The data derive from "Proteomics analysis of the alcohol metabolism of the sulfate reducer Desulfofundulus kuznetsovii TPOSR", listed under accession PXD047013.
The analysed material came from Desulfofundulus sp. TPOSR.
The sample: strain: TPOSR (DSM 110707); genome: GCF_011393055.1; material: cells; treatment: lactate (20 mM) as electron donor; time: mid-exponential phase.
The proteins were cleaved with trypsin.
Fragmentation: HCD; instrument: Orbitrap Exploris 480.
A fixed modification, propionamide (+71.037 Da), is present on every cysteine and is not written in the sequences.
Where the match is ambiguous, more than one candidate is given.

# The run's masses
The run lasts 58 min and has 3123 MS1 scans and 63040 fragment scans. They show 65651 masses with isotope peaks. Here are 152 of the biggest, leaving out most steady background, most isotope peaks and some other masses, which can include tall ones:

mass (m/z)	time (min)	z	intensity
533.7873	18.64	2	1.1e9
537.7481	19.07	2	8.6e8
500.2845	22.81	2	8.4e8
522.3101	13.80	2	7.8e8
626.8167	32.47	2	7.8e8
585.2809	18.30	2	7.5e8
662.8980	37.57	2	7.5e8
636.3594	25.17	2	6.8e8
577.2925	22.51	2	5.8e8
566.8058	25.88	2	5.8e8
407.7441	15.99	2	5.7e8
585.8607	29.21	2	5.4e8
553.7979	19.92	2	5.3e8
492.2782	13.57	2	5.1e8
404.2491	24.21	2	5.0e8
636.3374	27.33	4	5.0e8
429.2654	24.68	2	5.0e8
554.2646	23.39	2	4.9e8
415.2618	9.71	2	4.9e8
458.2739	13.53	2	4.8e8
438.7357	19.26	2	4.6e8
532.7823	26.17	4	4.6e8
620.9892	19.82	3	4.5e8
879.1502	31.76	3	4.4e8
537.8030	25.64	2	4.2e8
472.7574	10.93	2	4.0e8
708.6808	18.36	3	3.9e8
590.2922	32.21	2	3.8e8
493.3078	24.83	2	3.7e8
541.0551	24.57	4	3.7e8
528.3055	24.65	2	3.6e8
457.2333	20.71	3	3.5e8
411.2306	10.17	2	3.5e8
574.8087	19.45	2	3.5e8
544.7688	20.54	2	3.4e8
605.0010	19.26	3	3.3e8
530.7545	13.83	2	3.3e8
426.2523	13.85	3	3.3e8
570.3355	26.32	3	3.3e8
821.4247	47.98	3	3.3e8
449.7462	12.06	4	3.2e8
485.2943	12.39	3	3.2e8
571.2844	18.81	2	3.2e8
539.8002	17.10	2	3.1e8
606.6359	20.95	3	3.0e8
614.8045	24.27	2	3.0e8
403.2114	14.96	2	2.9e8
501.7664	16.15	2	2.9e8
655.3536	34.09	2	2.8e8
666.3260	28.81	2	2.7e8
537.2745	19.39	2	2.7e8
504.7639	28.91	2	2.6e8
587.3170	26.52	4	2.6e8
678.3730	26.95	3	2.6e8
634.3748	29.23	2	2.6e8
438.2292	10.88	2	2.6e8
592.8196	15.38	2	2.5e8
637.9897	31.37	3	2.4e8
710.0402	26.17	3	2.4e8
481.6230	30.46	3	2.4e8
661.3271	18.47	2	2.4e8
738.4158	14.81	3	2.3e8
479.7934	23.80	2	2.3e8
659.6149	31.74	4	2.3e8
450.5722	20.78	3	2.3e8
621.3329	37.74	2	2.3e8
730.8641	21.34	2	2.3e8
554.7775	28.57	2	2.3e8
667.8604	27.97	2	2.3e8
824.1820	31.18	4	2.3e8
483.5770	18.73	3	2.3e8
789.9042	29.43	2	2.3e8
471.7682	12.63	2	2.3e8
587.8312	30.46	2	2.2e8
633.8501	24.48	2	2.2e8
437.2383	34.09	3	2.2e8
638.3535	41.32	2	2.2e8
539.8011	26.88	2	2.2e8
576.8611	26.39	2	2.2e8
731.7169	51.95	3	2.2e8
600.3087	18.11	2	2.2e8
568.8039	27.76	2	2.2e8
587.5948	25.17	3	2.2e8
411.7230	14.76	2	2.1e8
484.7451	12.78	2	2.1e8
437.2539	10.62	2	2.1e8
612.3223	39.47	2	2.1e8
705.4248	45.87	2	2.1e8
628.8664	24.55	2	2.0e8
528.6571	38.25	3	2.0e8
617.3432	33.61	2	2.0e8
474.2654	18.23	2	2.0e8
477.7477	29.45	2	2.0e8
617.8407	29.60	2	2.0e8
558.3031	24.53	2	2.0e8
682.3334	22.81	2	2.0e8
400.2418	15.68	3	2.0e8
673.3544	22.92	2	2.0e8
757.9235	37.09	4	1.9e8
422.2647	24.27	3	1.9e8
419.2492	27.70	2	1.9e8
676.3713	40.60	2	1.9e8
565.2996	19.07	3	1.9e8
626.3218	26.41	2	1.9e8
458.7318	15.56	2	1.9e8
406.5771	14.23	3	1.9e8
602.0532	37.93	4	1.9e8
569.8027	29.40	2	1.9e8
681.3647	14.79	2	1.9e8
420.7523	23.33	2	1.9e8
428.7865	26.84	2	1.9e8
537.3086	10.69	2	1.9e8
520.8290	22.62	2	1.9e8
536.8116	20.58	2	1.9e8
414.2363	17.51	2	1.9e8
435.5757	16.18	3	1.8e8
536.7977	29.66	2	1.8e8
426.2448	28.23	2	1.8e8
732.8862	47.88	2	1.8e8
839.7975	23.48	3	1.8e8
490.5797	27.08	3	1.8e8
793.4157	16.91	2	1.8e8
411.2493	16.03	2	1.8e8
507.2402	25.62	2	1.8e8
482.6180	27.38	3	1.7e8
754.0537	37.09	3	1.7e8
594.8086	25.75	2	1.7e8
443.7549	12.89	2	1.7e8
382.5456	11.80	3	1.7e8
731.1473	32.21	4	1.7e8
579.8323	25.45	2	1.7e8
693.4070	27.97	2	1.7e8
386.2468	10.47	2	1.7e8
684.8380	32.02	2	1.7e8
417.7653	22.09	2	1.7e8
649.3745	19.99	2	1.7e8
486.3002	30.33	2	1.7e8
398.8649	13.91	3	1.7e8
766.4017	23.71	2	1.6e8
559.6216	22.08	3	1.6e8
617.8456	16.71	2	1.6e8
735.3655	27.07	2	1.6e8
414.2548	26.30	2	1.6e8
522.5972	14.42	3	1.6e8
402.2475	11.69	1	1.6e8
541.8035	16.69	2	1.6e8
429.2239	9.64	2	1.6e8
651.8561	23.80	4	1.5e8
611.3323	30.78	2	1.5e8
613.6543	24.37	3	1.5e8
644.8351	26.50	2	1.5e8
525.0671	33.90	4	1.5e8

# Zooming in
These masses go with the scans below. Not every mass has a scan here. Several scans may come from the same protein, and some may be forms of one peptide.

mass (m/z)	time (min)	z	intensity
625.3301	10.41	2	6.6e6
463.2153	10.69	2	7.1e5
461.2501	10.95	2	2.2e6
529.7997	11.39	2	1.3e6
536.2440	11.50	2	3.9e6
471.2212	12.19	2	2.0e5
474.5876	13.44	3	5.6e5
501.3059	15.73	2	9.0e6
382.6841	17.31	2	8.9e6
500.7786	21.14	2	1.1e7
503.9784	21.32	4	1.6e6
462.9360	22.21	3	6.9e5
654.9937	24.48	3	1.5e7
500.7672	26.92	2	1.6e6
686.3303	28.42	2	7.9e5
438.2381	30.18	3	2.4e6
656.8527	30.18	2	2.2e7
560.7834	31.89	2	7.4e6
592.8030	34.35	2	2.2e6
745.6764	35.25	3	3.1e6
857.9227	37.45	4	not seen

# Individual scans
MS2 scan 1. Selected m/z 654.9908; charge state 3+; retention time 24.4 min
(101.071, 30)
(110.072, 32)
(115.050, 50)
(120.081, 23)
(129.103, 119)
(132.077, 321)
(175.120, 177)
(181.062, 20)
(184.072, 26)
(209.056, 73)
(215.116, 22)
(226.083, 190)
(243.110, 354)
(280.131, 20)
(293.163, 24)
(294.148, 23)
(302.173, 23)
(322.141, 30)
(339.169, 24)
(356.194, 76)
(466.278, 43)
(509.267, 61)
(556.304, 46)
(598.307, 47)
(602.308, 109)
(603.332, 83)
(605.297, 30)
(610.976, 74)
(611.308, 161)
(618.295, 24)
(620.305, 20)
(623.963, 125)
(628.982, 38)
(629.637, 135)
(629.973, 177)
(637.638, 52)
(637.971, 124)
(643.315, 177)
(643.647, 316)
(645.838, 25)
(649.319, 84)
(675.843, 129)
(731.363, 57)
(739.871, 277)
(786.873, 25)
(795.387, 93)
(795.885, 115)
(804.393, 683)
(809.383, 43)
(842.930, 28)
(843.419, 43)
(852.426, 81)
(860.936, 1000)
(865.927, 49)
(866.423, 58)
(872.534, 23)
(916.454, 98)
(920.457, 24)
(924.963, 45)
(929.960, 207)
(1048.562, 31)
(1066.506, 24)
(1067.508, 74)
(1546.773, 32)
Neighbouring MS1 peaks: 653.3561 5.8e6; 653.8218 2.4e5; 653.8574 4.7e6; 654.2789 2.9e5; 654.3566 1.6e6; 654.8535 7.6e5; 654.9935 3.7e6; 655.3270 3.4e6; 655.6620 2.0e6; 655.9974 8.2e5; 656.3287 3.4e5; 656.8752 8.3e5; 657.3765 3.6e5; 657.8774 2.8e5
Ion assignments: 175.120 = y1, 466.278 = y3, 302.173 = y4(2+), 509.267 = y7(2+), 602.308 = y8(2+), 675.843 = y9(2+), 739.871 = y10(2+), 804.393 = y11(2+), 860.936 = y12(2+), 924.963 = y13(2+), 243.110 = b2, 356.194 = b3, 843.419 = y6-18, 731.363 = y10-17(2+), 795.387 = y11-18(2+), 795.885 = y11-17(2+), 852.426 = y12-17(2+), 916.454 = y13-17(2+), 226.083 = b2-17, 339.169 = b3-17, 215.116 = a2, 649.319 = precursor-17(3+), 101.071 = immonium Q, 110.072 = immonium H, 120.081 = immonium F
Proposed sequence: NQLEQFWREEHYKR
Posterior probability: 0.90

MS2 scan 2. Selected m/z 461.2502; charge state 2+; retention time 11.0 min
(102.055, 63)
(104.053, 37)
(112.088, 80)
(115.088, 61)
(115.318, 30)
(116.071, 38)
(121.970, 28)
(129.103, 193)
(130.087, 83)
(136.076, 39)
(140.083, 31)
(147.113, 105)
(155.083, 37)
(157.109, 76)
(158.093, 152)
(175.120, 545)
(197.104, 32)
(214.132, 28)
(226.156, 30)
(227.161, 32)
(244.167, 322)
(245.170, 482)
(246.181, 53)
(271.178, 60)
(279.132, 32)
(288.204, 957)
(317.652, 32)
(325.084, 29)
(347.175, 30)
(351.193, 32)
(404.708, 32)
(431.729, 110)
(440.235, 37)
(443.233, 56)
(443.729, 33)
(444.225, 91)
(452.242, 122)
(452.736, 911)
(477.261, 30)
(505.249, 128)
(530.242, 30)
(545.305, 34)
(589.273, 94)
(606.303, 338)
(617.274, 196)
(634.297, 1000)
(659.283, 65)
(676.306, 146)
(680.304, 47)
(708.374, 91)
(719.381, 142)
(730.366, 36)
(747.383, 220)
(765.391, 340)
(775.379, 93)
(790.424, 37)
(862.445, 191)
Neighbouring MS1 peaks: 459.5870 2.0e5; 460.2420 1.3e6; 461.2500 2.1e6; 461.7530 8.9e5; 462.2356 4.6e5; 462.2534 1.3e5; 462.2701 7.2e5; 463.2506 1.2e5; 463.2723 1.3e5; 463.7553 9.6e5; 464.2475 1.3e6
Ion assignments: 175.120 = y1, 288.204 = y2, 545.305 = y4, 708.374 = y5, 765.391 = y6, 214.132 = b2, 505.249 = b4, 634.297 = b5, 317.652 = b5(2+), 747.383 = b6, 157.109 = y1-18, 158.093 = y1-17, 271.178 = y2-17, 197.104 = b2-17, 617.274 = b5-17, 477.261 = a4, 606.303 = a5, 452.242 = precursor-18(2+), 452.736 = precursor-17(2+), 102.055 = immonium E, 112.088 = immonium R-17, 136.076 = immonium Y
Proposed sequence: RGYQEIR
Posterior probability: 0.99

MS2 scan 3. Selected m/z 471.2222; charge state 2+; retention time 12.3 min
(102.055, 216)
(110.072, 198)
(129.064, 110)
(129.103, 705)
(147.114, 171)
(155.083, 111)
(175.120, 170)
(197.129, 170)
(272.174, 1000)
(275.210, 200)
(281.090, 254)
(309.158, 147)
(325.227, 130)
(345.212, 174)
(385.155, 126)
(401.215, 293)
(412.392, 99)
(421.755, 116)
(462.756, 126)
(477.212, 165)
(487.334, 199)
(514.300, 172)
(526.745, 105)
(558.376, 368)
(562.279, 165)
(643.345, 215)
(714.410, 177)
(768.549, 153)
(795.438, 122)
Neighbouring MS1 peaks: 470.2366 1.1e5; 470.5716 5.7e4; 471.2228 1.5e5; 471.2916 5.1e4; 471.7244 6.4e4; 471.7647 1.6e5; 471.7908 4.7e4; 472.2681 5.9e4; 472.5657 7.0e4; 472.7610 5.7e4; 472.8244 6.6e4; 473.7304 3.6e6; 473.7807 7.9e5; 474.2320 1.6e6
Ion assignments: no ion series assigned
Proposed sequence: none found

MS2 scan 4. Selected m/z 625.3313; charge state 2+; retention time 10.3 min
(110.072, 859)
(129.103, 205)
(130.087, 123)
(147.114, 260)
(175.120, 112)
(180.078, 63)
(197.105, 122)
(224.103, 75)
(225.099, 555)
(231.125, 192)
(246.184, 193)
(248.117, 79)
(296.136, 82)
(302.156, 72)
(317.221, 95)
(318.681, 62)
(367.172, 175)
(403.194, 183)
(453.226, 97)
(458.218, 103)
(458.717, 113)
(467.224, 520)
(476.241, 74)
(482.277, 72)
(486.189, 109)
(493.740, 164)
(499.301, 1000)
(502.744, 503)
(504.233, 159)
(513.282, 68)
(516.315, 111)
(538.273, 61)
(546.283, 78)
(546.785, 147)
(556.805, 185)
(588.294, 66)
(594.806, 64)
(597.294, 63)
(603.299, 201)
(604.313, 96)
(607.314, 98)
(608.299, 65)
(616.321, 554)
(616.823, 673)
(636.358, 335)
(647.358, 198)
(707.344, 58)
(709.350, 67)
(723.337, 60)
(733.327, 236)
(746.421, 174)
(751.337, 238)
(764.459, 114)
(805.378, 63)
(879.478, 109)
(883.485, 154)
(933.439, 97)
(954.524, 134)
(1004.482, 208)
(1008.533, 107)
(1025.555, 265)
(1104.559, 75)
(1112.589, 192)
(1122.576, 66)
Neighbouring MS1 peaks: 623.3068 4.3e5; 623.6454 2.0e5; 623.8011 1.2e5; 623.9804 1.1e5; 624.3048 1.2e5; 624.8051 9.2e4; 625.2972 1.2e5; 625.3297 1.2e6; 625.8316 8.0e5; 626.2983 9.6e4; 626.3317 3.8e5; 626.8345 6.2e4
Ion assignments: 147.114 = y1, 246.184 = y2, 317.221 = y3, 516.315 = y5, 647.358 = y6, 746.421 = y7, 883.485 = y8, 954.524 = y9, 1025.555 = y10, 513.282 = y10(2+), 1112.589 = y11, 556.805 = y11(2+), 225.099 = b2, 296.136 = b3, 367.172 = b4, 504.233 = b5, 603.299 = b6, 302.156 = b6(2+), 805.378 = b8, 403.194 = b8(2+), 933.439 = b9, 467.224 = b9(2+), 1004.482 = b10, 502.744 = b10(2+), 129.103 = y1-18, 130.087 = y1-17, 1008.533 = y10-17, 458.218 = b9-18(2+), 458.717 = b9-17(2+), 493.740 = b10-18(2+), 197.105 = a2, 476.241 = a5, 616.321 = precursor-18(2+), 616.823 = precursor-17(2+), 110.072 = immonium H
Proposed sequence: HSAAHVMAQAVK
Posterior probability: 0.99

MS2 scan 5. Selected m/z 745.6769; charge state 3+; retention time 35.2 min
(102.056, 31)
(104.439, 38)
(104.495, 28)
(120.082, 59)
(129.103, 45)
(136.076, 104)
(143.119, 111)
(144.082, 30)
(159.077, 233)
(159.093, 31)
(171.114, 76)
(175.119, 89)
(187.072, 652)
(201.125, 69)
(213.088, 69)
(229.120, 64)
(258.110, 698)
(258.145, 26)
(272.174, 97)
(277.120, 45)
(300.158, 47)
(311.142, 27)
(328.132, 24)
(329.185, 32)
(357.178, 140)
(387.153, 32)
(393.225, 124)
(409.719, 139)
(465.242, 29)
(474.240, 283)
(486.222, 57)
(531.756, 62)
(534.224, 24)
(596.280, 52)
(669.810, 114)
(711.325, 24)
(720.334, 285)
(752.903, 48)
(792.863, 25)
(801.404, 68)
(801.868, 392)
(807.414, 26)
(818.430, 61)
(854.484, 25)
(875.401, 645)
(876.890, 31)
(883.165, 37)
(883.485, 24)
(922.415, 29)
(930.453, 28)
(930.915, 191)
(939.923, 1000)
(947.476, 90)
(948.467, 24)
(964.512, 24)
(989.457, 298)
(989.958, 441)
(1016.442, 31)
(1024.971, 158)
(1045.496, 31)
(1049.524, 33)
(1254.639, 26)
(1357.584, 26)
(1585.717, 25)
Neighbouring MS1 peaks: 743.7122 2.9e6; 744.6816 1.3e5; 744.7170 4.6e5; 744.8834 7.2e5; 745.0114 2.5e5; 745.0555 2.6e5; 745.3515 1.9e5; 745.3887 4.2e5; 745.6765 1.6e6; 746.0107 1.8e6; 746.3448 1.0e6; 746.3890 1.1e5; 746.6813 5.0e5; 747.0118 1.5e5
Ion assignments: 175.119 = y1, 393.225 = y3, 818.430 = y7, 409.719 = y7(2+), 947.476 = y8, 474.240 = y8(2+), 531.756 = y9(2+), 596.280 = y10(2+), 669.810 = y11(2+), 720.334 = y12(2+), 801.868 = y13(2+), 875.401 = y14(2+), 939.923 = y15(2+), 989.457 = y16(2+), 1024.971 = y17(2+), 187.072 = b2, 258.110 = b3, 357.178 = b4, 486.222 = b5, 801.404 = y7-17, 930.453 = y8-17, 711.325 = y12-18(2+), 792.863 = y13-18(2+), 930.915 = y15-18(2+), 159.077 = a2, 329.185 = a4, 143.119 = int. AV-28, 171.114 = int. AV, 201.125 = int. VE-28, 229.120 = int. VE, 277.120 = int. EF, 300.158 = int. AVE, 311.142 = int. FY, 102.056 = immonium E, 120.082 = immonium F, 136.076 = immonium Y, 989.958 = y16(2+) M+1
Proposed sequence: DAAVEFYTFEDEPGRDAFR
Posterior probability: 0.99

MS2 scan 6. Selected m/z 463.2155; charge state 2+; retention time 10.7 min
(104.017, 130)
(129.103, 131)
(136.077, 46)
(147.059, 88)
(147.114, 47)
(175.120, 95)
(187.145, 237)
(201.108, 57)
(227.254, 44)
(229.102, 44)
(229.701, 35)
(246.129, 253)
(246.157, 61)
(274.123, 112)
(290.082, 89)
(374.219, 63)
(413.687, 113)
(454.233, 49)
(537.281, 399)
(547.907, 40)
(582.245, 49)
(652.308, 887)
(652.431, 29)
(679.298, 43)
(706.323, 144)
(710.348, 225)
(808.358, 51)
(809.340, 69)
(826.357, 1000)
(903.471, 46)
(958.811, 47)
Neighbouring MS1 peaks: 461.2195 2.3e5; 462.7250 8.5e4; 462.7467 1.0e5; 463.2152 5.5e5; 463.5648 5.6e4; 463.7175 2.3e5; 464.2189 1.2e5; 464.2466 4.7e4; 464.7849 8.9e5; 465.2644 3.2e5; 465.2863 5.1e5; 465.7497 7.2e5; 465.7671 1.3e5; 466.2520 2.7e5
Ion assignments: 175.120 = y1, 246.157 = y2, 374.219 = y3, 537.281 = y4, 652.308 = y5, 826.357 = y6, 274.123 = b2, 246.129 = a2, 290.082 = int. CD, 136.077 = immonium Y
Proposed sequence: VCDYQAR
Posterior probability: 0.99

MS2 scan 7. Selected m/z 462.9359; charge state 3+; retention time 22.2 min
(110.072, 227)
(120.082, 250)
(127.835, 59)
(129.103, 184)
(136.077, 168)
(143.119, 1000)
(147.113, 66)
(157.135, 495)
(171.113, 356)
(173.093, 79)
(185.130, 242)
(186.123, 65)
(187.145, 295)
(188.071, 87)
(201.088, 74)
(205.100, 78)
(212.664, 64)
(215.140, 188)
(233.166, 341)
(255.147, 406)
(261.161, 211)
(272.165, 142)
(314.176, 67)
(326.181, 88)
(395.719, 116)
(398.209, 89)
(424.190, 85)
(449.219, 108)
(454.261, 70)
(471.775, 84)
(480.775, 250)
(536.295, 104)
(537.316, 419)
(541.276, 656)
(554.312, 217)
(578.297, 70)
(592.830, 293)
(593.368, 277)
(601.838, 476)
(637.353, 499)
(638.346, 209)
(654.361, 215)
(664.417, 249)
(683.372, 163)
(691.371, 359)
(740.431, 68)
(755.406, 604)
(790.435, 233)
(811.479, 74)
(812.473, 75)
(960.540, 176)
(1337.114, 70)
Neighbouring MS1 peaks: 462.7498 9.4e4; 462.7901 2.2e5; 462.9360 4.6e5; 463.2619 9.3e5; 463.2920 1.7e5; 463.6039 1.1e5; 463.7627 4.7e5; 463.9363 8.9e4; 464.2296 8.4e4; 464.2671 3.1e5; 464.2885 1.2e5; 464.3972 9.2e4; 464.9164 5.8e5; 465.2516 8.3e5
Ion assignments: 398.209 = y3, 554.312 = y4, 691.371 = y5, 790.435 = y6, 395.719 = y6(2+), 960.540 = y8, 480.775 = y8(2+), 537.316 = y9(2+), 601.838 = y10(2+), 637.353 = y11(2+), 185.130 = b2, 314.176 = b3, 536.295 = y4-18, 471.775 = y8-18(2+), 592.830 = y10-18(2+), 157.135 = a2, 110.072 = immonium H
Proposed sequence: LAELGLVHRHEL
Posterior probability: 0.99

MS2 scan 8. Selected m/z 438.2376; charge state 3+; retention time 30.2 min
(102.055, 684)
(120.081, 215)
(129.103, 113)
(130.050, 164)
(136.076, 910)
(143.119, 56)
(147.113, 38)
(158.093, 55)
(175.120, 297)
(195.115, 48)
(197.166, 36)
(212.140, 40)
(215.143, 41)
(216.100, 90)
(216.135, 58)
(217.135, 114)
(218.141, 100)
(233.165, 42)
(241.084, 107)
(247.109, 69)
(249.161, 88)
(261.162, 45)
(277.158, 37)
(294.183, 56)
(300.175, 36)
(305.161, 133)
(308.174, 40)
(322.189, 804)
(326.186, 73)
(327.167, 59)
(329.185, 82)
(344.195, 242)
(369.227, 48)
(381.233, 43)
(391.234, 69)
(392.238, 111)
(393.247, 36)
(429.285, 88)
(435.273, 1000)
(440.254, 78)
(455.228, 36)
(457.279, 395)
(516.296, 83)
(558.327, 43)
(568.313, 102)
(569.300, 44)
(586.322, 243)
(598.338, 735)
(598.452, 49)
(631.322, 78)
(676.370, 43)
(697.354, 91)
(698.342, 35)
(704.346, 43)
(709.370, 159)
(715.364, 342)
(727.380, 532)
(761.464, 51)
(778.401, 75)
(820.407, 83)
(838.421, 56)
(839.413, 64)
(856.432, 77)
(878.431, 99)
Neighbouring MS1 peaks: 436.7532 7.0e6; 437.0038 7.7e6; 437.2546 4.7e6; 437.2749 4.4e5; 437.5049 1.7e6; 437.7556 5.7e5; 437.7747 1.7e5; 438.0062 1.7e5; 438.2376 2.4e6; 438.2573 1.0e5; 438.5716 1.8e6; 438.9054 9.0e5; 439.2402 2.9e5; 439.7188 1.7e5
Ion assignments: 175.120 = y1, 322.189 = y2, 435.273 = y3, 218.141 = y3(2+), 598.338 = y4, 727.380 = y5, 856.432 = y6, 216.135 = b2, 344.195 = b3, 457.279 = b4, 586.322 = b5, 715.364 = b6, 878.431 = b7, 158.093 = y1-17, 305.161 = y2-17, 709.370 = y5-18, 838.421 = y6-18, 326.186 = b3-18, 327.167 = b3-17, 440.254 = b4-17, 568.313 = b5-18, 569.300 = b5-17, 697.354 = b6-18, 698.342 = b6-17, 429.285 = a4, 558.327 = a5, 216.100 = int. SQ, 233.165 = int. LF-28, 249.161 = int. YL-28, 261.162 = int. LF, 277.158 = int. YL, 329.185 = int. SQL, 102.055 = immonium E, 120.081 = immonium F, 136.076 = immonium Y
Proposed sequence: KSQLEEYLFR
Posterior probability: 0.99

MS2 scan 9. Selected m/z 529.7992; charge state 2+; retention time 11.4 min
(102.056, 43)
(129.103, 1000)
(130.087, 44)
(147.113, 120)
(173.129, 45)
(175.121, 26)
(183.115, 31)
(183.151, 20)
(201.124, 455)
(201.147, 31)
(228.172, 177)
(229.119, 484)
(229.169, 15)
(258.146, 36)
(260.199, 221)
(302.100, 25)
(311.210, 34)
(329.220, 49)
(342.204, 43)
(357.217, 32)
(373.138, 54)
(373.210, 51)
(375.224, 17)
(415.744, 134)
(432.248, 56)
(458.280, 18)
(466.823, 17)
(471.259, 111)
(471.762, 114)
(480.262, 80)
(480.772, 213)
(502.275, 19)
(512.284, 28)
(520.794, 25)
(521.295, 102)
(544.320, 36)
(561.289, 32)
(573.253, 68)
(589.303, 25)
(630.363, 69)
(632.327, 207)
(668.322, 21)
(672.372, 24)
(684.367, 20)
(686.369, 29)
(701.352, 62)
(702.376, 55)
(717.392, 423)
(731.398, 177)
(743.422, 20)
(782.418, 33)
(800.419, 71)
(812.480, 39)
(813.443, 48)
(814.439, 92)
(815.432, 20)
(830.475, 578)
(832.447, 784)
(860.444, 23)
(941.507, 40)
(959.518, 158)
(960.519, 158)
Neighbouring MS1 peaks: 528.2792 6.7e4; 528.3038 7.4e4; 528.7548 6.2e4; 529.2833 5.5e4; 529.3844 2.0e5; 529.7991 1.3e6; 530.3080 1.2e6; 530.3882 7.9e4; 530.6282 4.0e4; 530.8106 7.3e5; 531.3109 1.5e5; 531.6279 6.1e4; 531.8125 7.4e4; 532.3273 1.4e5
Ion assignments: 147.113 = y1, 373.210 = y3, 630.363 = y5, 717.392 = y6, 830.475 = y7, 415.744 = y7(2+), 959.518 = y8, 480.262 = y8(2+), 229.119 = b2, 342.204 = b3, 129.103 = y1-18, 130.087 = y1-17, 258.146 = y2-18, 512.284 = y4-17, 813.443 = y7-17, 941.507 = y8-18, 471.259 = y8-18(2+), 201.124 = a2, 520.794 = precursor-18(2+), 102.056 = immonium E, 471.762 = y8-18(2+) M+1, 960.519 = y8 M+1
Proposed sequence: VELSTRPEK
Posterior probability: 0.99

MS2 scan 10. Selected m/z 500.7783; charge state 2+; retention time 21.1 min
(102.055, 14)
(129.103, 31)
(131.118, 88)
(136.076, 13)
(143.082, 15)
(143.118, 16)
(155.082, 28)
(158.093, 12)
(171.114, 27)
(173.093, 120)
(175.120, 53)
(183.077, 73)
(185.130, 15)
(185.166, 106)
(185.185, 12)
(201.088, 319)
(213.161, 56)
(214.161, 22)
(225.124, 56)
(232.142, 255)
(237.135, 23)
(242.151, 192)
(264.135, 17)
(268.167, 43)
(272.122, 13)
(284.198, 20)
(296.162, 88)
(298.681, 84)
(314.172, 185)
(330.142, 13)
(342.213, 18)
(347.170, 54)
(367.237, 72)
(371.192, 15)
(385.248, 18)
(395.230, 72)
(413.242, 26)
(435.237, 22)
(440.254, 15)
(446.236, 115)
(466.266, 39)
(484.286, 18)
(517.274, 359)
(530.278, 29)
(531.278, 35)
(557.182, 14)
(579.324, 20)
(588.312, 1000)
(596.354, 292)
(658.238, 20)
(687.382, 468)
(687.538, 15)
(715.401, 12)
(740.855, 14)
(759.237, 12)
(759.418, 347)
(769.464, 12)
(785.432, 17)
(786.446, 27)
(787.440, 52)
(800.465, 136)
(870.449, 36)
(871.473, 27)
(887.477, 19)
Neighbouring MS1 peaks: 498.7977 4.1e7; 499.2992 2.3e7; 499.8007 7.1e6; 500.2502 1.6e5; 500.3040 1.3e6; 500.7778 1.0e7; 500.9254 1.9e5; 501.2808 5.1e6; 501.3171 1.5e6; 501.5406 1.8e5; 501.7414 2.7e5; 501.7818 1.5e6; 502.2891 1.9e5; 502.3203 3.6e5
Ion assignments: 175.120 = y1, 232.142 = y2, 347.170 = y3, 446.236 = y4, 517.274 = y5, 588.312 = y6, 687.382 = y7, 800.465 = y8, 201.088 = b2, 314.172 = b3, 413.242 = b4, 158.093 = y1-17, 330.142 = y3-17, 183.077 = b2-18, 296.162 = b3-18, 395.230 = b4-18, 466.266 = b5-18, 102.055 = a1, 173.093 = a2, 385.248 = a4, 143.082 = int. AA, 143.118 = int. VA-28, 171.114 = int. VA, 185.130 = int. AL, 185.166 = int. LV-28, 213.161 = int. LV, 242.151 = int. VAA, 284.198 = int. ALV
Proposed sequence: EALVAAVDGR
Posterior probability: 0.99

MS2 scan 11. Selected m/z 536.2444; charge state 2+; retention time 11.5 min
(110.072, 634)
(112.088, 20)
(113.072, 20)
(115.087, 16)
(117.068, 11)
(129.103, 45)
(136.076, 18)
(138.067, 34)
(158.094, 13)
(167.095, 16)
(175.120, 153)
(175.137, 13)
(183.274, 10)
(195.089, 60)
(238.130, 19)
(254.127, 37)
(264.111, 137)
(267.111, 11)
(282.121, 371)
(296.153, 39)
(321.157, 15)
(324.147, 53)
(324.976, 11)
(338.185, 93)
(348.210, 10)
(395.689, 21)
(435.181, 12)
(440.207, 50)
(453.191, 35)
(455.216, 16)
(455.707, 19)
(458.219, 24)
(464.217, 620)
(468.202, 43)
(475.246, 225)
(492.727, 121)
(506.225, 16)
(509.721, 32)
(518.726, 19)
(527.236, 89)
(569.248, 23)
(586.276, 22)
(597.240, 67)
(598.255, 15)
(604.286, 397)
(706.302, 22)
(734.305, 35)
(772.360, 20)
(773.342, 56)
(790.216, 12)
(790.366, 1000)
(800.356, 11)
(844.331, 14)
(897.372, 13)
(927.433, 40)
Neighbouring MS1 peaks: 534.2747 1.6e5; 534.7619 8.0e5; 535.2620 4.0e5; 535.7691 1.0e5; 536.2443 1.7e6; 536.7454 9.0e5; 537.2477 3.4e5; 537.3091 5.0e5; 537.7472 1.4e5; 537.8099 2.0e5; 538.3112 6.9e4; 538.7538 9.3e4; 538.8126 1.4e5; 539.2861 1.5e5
Ion assignments: 175.120 = y1, 338.185 = y2, 475.246 = y3, 604.286 = y4, 790.366 = y5, 395.689 = y5(2+), 927.433 = y6, 464.217 = y6(2+), 492.727 = y7(2+), 282.121 = b3, 468.202 = b4, 597.240 = b5, 734.305 = b6, 897.372 = b7, 158.094 = y1-17, 321.157 = y2-17, 458.219 = y3-17, 586.276 = y4-18, 772.360 = y5-18, 773.342 = y5-17, 455.216 = y6-18(2+), 455.707 = y6-17(2+), 264.111 = b3-18, 117.068 = a2, 254.127 = a3, 440.207 = a4, 569.248 = a5, 527.236 = precursor-18(2+), 167.095 = int. GH-28, 195.089 = int. GH, 267.111 = int. EH, 296.153 = int. HW-28, 324.147 = int. HW, 435.181 = int. HWE-18, 453.191 = int. HWE, 110.072 = immonium H, 112.088 = immonium R-17, 136.076 = immonium Y
Proposed sequence: SGHWEHYR
Posterior probability: 0.99

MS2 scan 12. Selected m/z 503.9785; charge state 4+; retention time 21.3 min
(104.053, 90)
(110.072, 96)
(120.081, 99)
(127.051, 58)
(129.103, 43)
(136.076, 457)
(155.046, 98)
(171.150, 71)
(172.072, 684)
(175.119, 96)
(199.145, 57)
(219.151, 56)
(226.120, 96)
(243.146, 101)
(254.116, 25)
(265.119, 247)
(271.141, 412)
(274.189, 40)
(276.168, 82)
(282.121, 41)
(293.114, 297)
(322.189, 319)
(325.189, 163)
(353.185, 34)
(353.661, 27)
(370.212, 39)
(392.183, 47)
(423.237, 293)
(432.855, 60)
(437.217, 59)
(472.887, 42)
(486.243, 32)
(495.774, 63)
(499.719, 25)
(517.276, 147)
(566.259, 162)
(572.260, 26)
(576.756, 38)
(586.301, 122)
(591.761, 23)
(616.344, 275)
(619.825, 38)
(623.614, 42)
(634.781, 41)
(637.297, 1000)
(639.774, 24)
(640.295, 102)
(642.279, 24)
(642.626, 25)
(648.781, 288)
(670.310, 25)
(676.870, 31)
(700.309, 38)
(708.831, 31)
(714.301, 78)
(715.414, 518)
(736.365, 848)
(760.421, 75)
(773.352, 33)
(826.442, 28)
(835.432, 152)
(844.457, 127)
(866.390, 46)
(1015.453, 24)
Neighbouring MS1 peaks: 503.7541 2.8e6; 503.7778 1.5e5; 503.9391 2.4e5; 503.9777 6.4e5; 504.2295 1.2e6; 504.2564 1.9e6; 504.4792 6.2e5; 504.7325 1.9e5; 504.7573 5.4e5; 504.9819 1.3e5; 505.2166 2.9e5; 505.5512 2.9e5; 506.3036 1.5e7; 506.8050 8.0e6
Compared with scan 11, the neutral mass is about 941.41 Da heavier. Recurring here: that scan's b3 and y1. Moved by the same mass, divided by the ion's charge: that scan's y5(2+) to 866.390 (y12(2+) here).
Ion assignments: 175.119 = y1, 276.168 = y2, 423.237 = y3, 586.301 = y4, 640.295 = y9(2+), 708.831 = y10(2+), 472.887 = y10(3+), 773.352 = y11(2+), 866.390 = y12(2+), 623.614 = y13(3+), 642.626 = y14(3+), 282.121 = b3, 591.761 = b9(2+), 648.781 = b10(2+), 432.855 = b10(3+), 714.301 = b11(2+), 700.309 = y5-17, 127.051 = b2-18, 639.774 = b10-18(2+), 499.719 = precursor-17(4+), 104.053 = immonium M, 110.072 = immonium H, 120.081 = immonium F, 136.076 = immonium Y
Proposed sequence: SGHWEHYRENMYFTR
Posterior probability: 0.99
Looks chimeric with: GNVVAEDFR (2+), giving 172.072 = b2, 271.141 = b3, 322.189 = y2, 370.212 = b4, 437.217 = y3, 566.259 = y4, 637.297 = y5, 736.365 = y6, 835.432 = y7

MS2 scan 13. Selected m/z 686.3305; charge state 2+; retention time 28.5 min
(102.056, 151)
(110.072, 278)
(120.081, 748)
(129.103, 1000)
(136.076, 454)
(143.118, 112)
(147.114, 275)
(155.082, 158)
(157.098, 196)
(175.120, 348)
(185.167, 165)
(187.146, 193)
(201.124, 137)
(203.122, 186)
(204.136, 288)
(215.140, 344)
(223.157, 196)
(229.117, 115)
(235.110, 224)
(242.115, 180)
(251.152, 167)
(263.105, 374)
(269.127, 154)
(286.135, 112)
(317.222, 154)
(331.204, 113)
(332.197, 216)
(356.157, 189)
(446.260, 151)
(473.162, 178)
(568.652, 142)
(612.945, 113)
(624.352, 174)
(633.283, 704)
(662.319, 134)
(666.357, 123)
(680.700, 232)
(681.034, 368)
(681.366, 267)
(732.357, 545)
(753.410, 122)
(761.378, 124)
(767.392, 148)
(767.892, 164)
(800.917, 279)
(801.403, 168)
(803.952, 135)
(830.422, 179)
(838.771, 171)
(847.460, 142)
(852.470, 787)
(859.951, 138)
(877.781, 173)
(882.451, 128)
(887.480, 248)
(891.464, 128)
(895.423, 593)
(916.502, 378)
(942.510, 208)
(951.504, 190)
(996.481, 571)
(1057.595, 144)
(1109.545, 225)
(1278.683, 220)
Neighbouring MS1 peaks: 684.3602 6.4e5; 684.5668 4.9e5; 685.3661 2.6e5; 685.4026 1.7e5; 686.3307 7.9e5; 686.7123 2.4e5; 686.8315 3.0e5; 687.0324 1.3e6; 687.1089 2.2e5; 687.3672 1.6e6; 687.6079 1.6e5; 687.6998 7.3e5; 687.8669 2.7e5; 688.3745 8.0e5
Ion assignments: 147.114 = y1, 332.197 = y3, 633.283 = y6, 732.357 = y7, 895.423 = y8, 996.481 = y9, 1109.545 = y10, 263.105 = b2, 129.103 = y1-18, 235.110 = a2, 102.056 = immonium E, 120.081 = immonium F, 136.076 = immonium Y
Proposed sequence: FDLTYVGEDGQK
Posterior probability: 0.99

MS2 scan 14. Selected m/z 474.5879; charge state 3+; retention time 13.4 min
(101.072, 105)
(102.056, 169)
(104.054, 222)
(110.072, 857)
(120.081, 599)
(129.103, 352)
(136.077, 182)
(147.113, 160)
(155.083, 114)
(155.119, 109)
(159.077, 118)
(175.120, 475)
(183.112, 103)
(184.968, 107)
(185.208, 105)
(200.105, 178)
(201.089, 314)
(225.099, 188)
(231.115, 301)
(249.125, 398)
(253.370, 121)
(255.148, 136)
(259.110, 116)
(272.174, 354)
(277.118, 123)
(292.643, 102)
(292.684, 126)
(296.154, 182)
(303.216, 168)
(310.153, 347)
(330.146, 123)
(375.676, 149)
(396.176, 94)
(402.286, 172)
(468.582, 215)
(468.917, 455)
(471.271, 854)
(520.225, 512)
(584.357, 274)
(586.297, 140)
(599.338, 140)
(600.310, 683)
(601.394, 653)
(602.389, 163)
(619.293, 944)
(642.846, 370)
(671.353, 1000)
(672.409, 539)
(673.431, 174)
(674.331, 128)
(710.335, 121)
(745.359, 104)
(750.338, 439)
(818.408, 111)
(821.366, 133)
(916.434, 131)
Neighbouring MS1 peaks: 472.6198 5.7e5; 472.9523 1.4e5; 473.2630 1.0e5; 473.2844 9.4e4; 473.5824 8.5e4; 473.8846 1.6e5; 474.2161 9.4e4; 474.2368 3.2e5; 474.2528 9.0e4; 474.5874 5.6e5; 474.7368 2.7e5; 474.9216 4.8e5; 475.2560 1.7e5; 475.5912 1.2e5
Compared with scan 4, the neutral mass is about 172.09 Da heavier. Recurring here: scan 4's b2. Moved by the same mass, divided by the ion's charge: scan 4's y10(2+) to 599.338 (y11(2+) here), y11(2+) to 642.846 (y12(2+) here).
Ion assignments: 175.120 = y1, 303.216 = y2, 402.286 = y3, 672.409 = y6, 599.338 = y11(2+), 642.846 = y12(2+), 225.099 = b2, 520.225 = b5, 619.293 = b6, 310.153 = b6(2+), 750.338 = b7, 375.676 = b7(2+), 821.366 = b8, 584.357 = y5-17, 292.684 = y5-17(2+), 468.582 = precursor-18(3+), 468.917 = precursor-17(3+), 159.077 = int. SA, 200.105 = int. AQ, 101.072 = immonium Q, 104.054 = immonium M, 110.072 = immonium H
Proposed sequence: HSAAH[+15.9949]VMAQAVKR
Posterior probability: 0.90
Competing matches: HSAAHVM[+15.9949]AQAVKR (0.10)
Localization is not certain.

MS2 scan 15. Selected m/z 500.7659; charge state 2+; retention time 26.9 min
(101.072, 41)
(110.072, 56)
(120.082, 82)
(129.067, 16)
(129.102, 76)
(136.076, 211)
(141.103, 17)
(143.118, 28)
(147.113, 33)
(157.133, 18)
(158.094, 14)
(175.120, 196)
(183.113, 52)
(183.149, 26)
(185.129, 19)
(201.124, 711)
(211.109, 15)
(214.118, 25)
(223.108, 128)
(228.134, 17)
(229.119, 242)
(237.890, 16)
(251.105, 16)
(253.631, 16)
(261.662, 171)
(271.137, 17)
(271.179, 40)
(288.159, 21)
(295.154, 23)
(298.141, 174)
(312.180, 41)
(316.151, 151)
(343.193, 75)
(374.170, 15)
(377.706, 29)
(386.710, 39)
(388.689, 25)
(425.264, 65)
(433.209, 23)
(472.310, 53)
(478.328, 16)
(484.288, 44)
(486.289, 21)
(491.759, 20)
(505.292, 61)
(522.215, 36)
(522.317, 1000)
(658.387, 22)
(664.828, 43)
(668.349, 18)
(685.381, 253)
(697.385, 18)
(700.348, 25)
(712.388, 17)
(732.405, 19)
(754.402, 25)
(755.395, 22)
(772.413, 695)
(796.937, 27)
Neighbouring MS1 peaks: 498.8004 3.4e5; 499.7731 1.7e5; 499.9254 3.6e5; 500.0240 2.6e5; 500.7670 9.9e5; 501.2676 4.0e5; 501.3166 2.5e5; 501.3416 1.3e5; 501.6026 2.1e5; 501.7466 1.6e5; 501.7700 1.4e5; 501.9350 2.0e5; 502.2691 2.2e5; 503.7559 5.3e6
Ion assignments: 175.120 = y1, 312.180 = y2, 425.264 = y3, 522.317 = y4, 261.662 = y4(2+), 685.381 = y5, 343.193 = y5(2+), 772.413 = y6, 386.710 = y6(2+), 229.119 = b2, 316.151 = b3, 158.094 = y1-17, 295.154 = y2-17, 505.292 = y4-17, 668.349 = y5-17, 754.402 = y6-18, 377.706 = y6-18(2+), 211.109 = b2-18, 298.141 = b3-18, 201.124 = a2, 288.159 = a3, 491.759 = precursor-18(2+), 223.108 = int. SY-28, 251.105 = int. SY, 110.072 = immonium H, 136.076 = immonium Y
Proposed sequence: DLSYPLHR
Posterior probability: 0.99

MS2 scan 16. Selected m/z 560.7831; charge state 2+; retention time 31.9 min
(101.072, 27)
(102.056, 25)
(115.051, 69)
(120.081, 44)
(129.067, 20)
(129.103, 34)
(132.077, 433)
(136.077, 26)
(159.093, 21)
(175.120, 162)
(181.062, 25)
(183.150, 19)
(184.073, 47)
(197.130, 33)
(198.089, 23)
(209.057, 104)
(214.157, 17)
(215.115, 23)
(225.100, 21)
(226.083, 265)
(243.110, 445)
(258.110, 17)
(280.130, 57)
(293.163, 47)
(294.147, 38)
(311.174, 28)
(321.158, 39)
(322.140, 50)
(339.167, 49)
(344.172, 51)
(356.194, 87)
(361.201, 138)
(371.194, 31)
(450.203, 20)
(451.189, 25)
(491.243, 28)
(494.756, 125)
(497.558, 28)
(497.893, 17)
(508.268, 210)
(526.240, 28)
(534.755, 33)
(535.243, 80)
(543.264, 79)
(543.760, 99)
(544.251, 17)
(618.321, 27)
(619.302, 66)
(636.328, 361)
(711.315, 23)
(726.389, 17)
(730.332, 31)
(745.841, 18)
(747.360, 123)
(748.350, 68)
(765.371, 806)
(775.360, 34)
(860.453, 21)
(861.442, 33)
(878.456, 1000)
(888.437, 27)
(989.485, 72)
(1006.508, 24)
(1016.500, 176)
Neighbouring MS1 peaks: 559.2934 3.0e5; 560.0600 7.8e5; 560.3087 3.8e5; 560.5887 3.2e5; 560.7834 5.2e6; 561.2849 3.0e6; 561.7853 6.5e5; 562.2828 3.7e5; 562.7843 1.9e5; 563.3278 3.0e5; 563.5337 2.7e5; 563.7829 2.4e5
Compared with scan 1, the neutral mass is about 842.40 Da lighter. Recurring here: that scan's b2, b3 and y1.
Ion assignments: 175.120 = y1, 361.201 = y2, 508.268 = y3, 636.328 = y4, 765.371 = y5, 878.456 = y6, 1006.508 = y7, 243.110 = b2, 356.194 = b3, 344.172 = y2-17, 491.243 = y3-17, 618.321 = y4-18, 619.302 = y4-17, 747.360 = y5-18, 748.350 = y5-17, 989.485 = y7-17, 494.756 = y7-18(2+), 225.100 = b2-18, 226.083 = b2-17, 339.167 = b3-17, 215.115 = a2, 258.110 = int. EQ, 371.194 = int. QLE, 101.072 = immonium Q, 102.056 = immonium E, 120.081 = immonium F, 159.093 = immonium W
Proposed sequence: NQLEQFWR
Posterior probability: 0.99

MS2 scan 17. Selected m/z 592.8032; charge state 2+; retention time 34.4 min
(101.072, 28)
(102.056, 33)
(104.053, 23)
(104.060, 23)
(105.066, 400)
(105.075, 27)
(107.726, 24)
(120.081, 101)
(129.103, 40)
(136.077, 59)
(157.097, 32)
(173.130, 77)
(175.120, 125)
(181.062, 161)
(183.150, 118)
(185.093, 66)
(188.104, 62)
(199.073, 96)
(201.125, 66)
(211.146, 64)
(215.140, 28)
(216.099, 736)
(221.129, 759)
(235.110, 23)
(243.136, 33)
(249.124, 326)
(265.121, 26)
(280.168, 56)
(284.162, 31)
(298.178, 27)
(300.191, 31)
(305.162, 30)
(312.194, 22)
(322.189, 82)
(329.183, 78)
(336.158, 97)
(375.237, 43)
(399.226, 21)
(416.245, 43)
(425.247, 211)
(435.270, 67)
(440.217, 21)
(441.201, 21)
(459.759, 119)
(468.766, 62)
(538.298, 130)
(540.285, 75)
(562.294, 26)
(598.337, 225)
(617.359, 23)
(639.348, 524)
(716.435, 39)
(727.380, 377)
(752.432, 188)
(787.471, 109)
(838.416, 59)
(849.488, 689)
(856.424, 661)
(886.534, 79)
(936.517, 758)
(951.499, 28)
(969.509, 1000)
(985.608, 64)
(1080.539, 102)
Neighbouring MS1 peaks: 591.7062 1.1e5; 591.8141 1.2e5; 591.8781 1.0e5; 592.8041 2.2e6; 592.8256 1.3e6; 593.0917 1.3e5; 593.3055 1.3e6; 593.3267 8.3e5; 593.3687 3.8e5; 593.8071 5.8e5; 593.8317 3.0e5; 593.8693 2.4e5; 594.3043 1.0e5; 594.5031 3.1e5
Relative to scan 8, this peptide measures about 128.10 Da lighter. Recurring here: that scan's y1, y2, y3, y4, y5 and y6. Shifted by that mass: scan 8's b3 to 216.099 (b2 here), b4 to 329.183 (b3 here).
Ion assignments: 175.120 = y1, 322.189 = y2, 435.270 = y3, 598.337 = y4, 727.380 = y5, 856.424 = y6, 969.509 = y7, 216.099 = b2, 329.183 = b3, 305.162 = y2-17, 838.416 = y6-18, 951.499 = y7-18, 1080.539 = y8-17, 540.285 = y8-18(2+), 199.073 = b2-17, 440.217 = b4-18, 441.201 = b4-17, 188.104 = a2, 215.140 = int. LE-28, 243.136 = int. LE, 101.072 = immonium Q, 102.056 = immonium E, 120.081 = immonium F, 136.077 = immonium Y
Proposed sequence: SQLEEYLFR
Posterior probability: 0.99
Looks chimeric with: TVVVAVETLVR (2+), giving 201.125 = b2, 300.191 = b3, 716.435 = y6, 787.471 = y7, 886.534 = y8, 985.608 = y9

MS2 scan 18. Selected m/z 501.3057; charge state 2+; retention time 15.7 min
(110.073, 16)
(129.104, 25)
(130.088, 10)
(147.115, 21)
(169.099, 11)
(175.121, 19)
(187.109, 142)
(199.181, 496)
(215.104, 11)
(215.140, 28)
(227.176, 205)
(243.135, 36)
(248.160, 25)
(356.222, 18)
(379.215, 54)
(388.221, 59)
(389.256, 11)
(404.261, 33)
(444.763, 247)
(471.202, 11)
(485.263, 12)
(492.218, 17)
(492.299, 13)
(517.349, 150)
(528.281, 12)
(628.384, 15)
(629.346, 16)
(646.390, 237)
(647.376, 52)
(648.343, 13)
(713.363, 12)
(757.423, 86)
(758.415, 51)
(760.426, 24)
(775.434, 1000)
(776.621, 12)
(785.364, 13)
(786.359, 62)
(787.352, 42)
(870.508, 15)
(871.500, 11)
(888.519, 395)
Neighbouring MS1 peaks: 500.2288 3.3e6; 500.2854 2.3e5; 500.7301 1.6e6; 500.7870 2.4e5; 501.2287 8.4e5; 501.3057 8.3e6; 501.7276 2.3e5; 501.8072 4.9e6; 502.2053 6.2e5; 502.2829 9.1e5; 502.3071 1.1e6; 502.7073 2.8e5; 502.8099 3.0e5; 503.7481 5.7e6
Ion assignments: 147.115 = y1, 248.160 = y2, 404.261 = y3, 517.349 = y4, 646.390 = y5, 775.434 = y6, 388.221 = y6(2+), 888.519 = y7, 444.763 = y7(2+), 227.176 = b2, 356.222 = b3, 485.263 = b4, 129.104 = y1-18, 130.088 = y1-17, 628.384 = y5-18, 757.423 = y6-18, 758.415 = y6-17, 379.215 = y6-18(2+), 870.508 = y7-18, 871.500 = y7-17, 199.181 = a2, 492.299 = precursor-18(2+), 215.140 = int. LE-28, 243.135 = int. LE, 528.281 = int. EEIR
Proposed sequence: ILEEIRTK
Posterior probability: 0.99

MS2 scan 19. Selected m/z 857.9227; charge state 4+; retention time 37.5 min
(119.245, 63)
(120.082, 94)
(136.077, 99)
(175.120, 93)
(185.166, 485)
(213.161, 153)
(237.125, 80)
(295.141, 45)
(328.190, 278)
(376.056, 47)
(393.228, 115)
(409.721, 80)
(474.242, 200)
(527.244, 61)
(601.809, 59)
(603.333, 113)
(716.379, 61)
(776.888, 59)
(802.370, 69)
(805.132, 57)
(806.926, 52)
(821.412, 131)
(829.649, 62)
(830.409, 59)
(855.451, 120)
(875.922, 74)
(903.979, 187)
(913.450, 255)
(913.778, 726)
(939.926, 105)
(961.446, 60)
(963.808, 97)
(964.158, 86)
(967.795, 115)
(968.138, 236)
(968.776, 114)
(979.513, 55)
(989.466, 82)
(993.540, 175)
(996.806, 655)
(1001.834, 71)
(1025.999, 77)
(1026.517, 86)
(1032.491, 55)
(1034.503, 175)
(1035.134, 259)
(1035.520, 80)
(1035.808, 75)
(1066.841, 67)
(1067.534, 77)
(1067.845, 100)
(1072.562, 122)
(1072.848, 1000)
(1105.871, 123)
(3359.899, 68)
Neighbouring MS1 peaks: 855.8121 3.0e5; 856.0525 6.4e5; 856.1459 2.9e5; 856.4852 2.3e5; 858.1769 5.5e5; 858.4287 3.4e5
Against scan 5, the neutral mass is about 1193.65 Da heavier. Shared peaks include that scan's y1, y3, y7(2+), y8(2+), y15(2+) and y16(2+).
Ion assignments: 175.120 = y1, 393.228 = y3, 409.721 = y7(2+), 474.242 = y8(2+), 939.926 = y15(2+), 989.466 = y16(2+), 913.450 = y23(3+), 967.795 = y24(3+), 996.806 = y25(3+), 1034.503 = y26(3+), 1072.848 = y27(3+), 1105.871 = y28(3+), 213.161 = b2, 328.190 = b3, 185.166 = a2, 120.082 = immonium F, 136.077 = immonium Y, 913.778 = y23(3+) M+1
Proposed sequence: LVDLSYPLHRDAAVEFYTFEDEPGRDAFR
Posterior probability: 0.90

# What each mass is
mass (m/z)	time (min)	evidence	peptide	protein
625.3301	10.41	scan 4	HSAAHVMAQAVK	thrS
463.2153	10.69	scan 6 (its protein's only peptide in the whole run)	VCDYQAR	FAD-dependent oxidoreductase (A0A6N7IQQ7) (rests on one peptide)
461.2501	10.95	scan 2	RGYQEIR	thrS
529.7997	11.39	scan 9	VELSTRPEK	thrS
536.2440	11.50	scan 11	SGHWEHYR	thrS
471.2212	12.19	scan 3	unlabelled	-
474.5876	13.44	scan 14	HSAAH[+15.9949]VMAQAVKR (site uncertain)	thrS
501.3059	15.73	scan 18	ILEEIRTK	thrS
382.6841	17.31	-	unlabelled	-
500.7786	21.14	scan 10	EALVAAVDGR	thrS
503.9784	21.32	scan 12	SGHWEHYRENMYFTR	thrS
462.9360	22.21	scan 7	LAELGLVHRHEL	thrS
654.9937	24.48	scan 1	NQLEQFWREEHYKR	thrS
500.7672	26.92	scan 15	DLSYPLHR	thrS
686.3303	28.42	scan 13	FDLTYVGEDGQK	thrS
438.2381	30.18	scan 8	KSQLEEYLFR	thrS
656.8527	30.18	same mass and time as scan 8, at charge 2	KSQLEEYLFR	thrS
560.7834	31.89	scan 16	NQLEQFWR	thrS
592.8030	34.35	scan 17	SQLEEYLFR	thrS
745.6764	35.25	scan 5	DAAVEFYTFEDEPGRDAFR	thrS
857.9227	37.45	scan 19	LVDLSYPLHRDAAVEFYTFEDEPGRDAFR	thrS

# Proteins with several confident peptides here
- Scans 1, 2, 4, 5, 7, 8, 9, 10, 11, 12, 13, 14, 15, 16, 17, 18 and 19: 17 peptides of Threonine--tRNA ligase (thrS, A0A1M6F7E6, Desulfofundulus thermosubterraneus). These scans cover residues 34-85, 225-234, 274-293, 306-320, 354-365, 416-424, 491-502 and 626-633 of its 636 residues.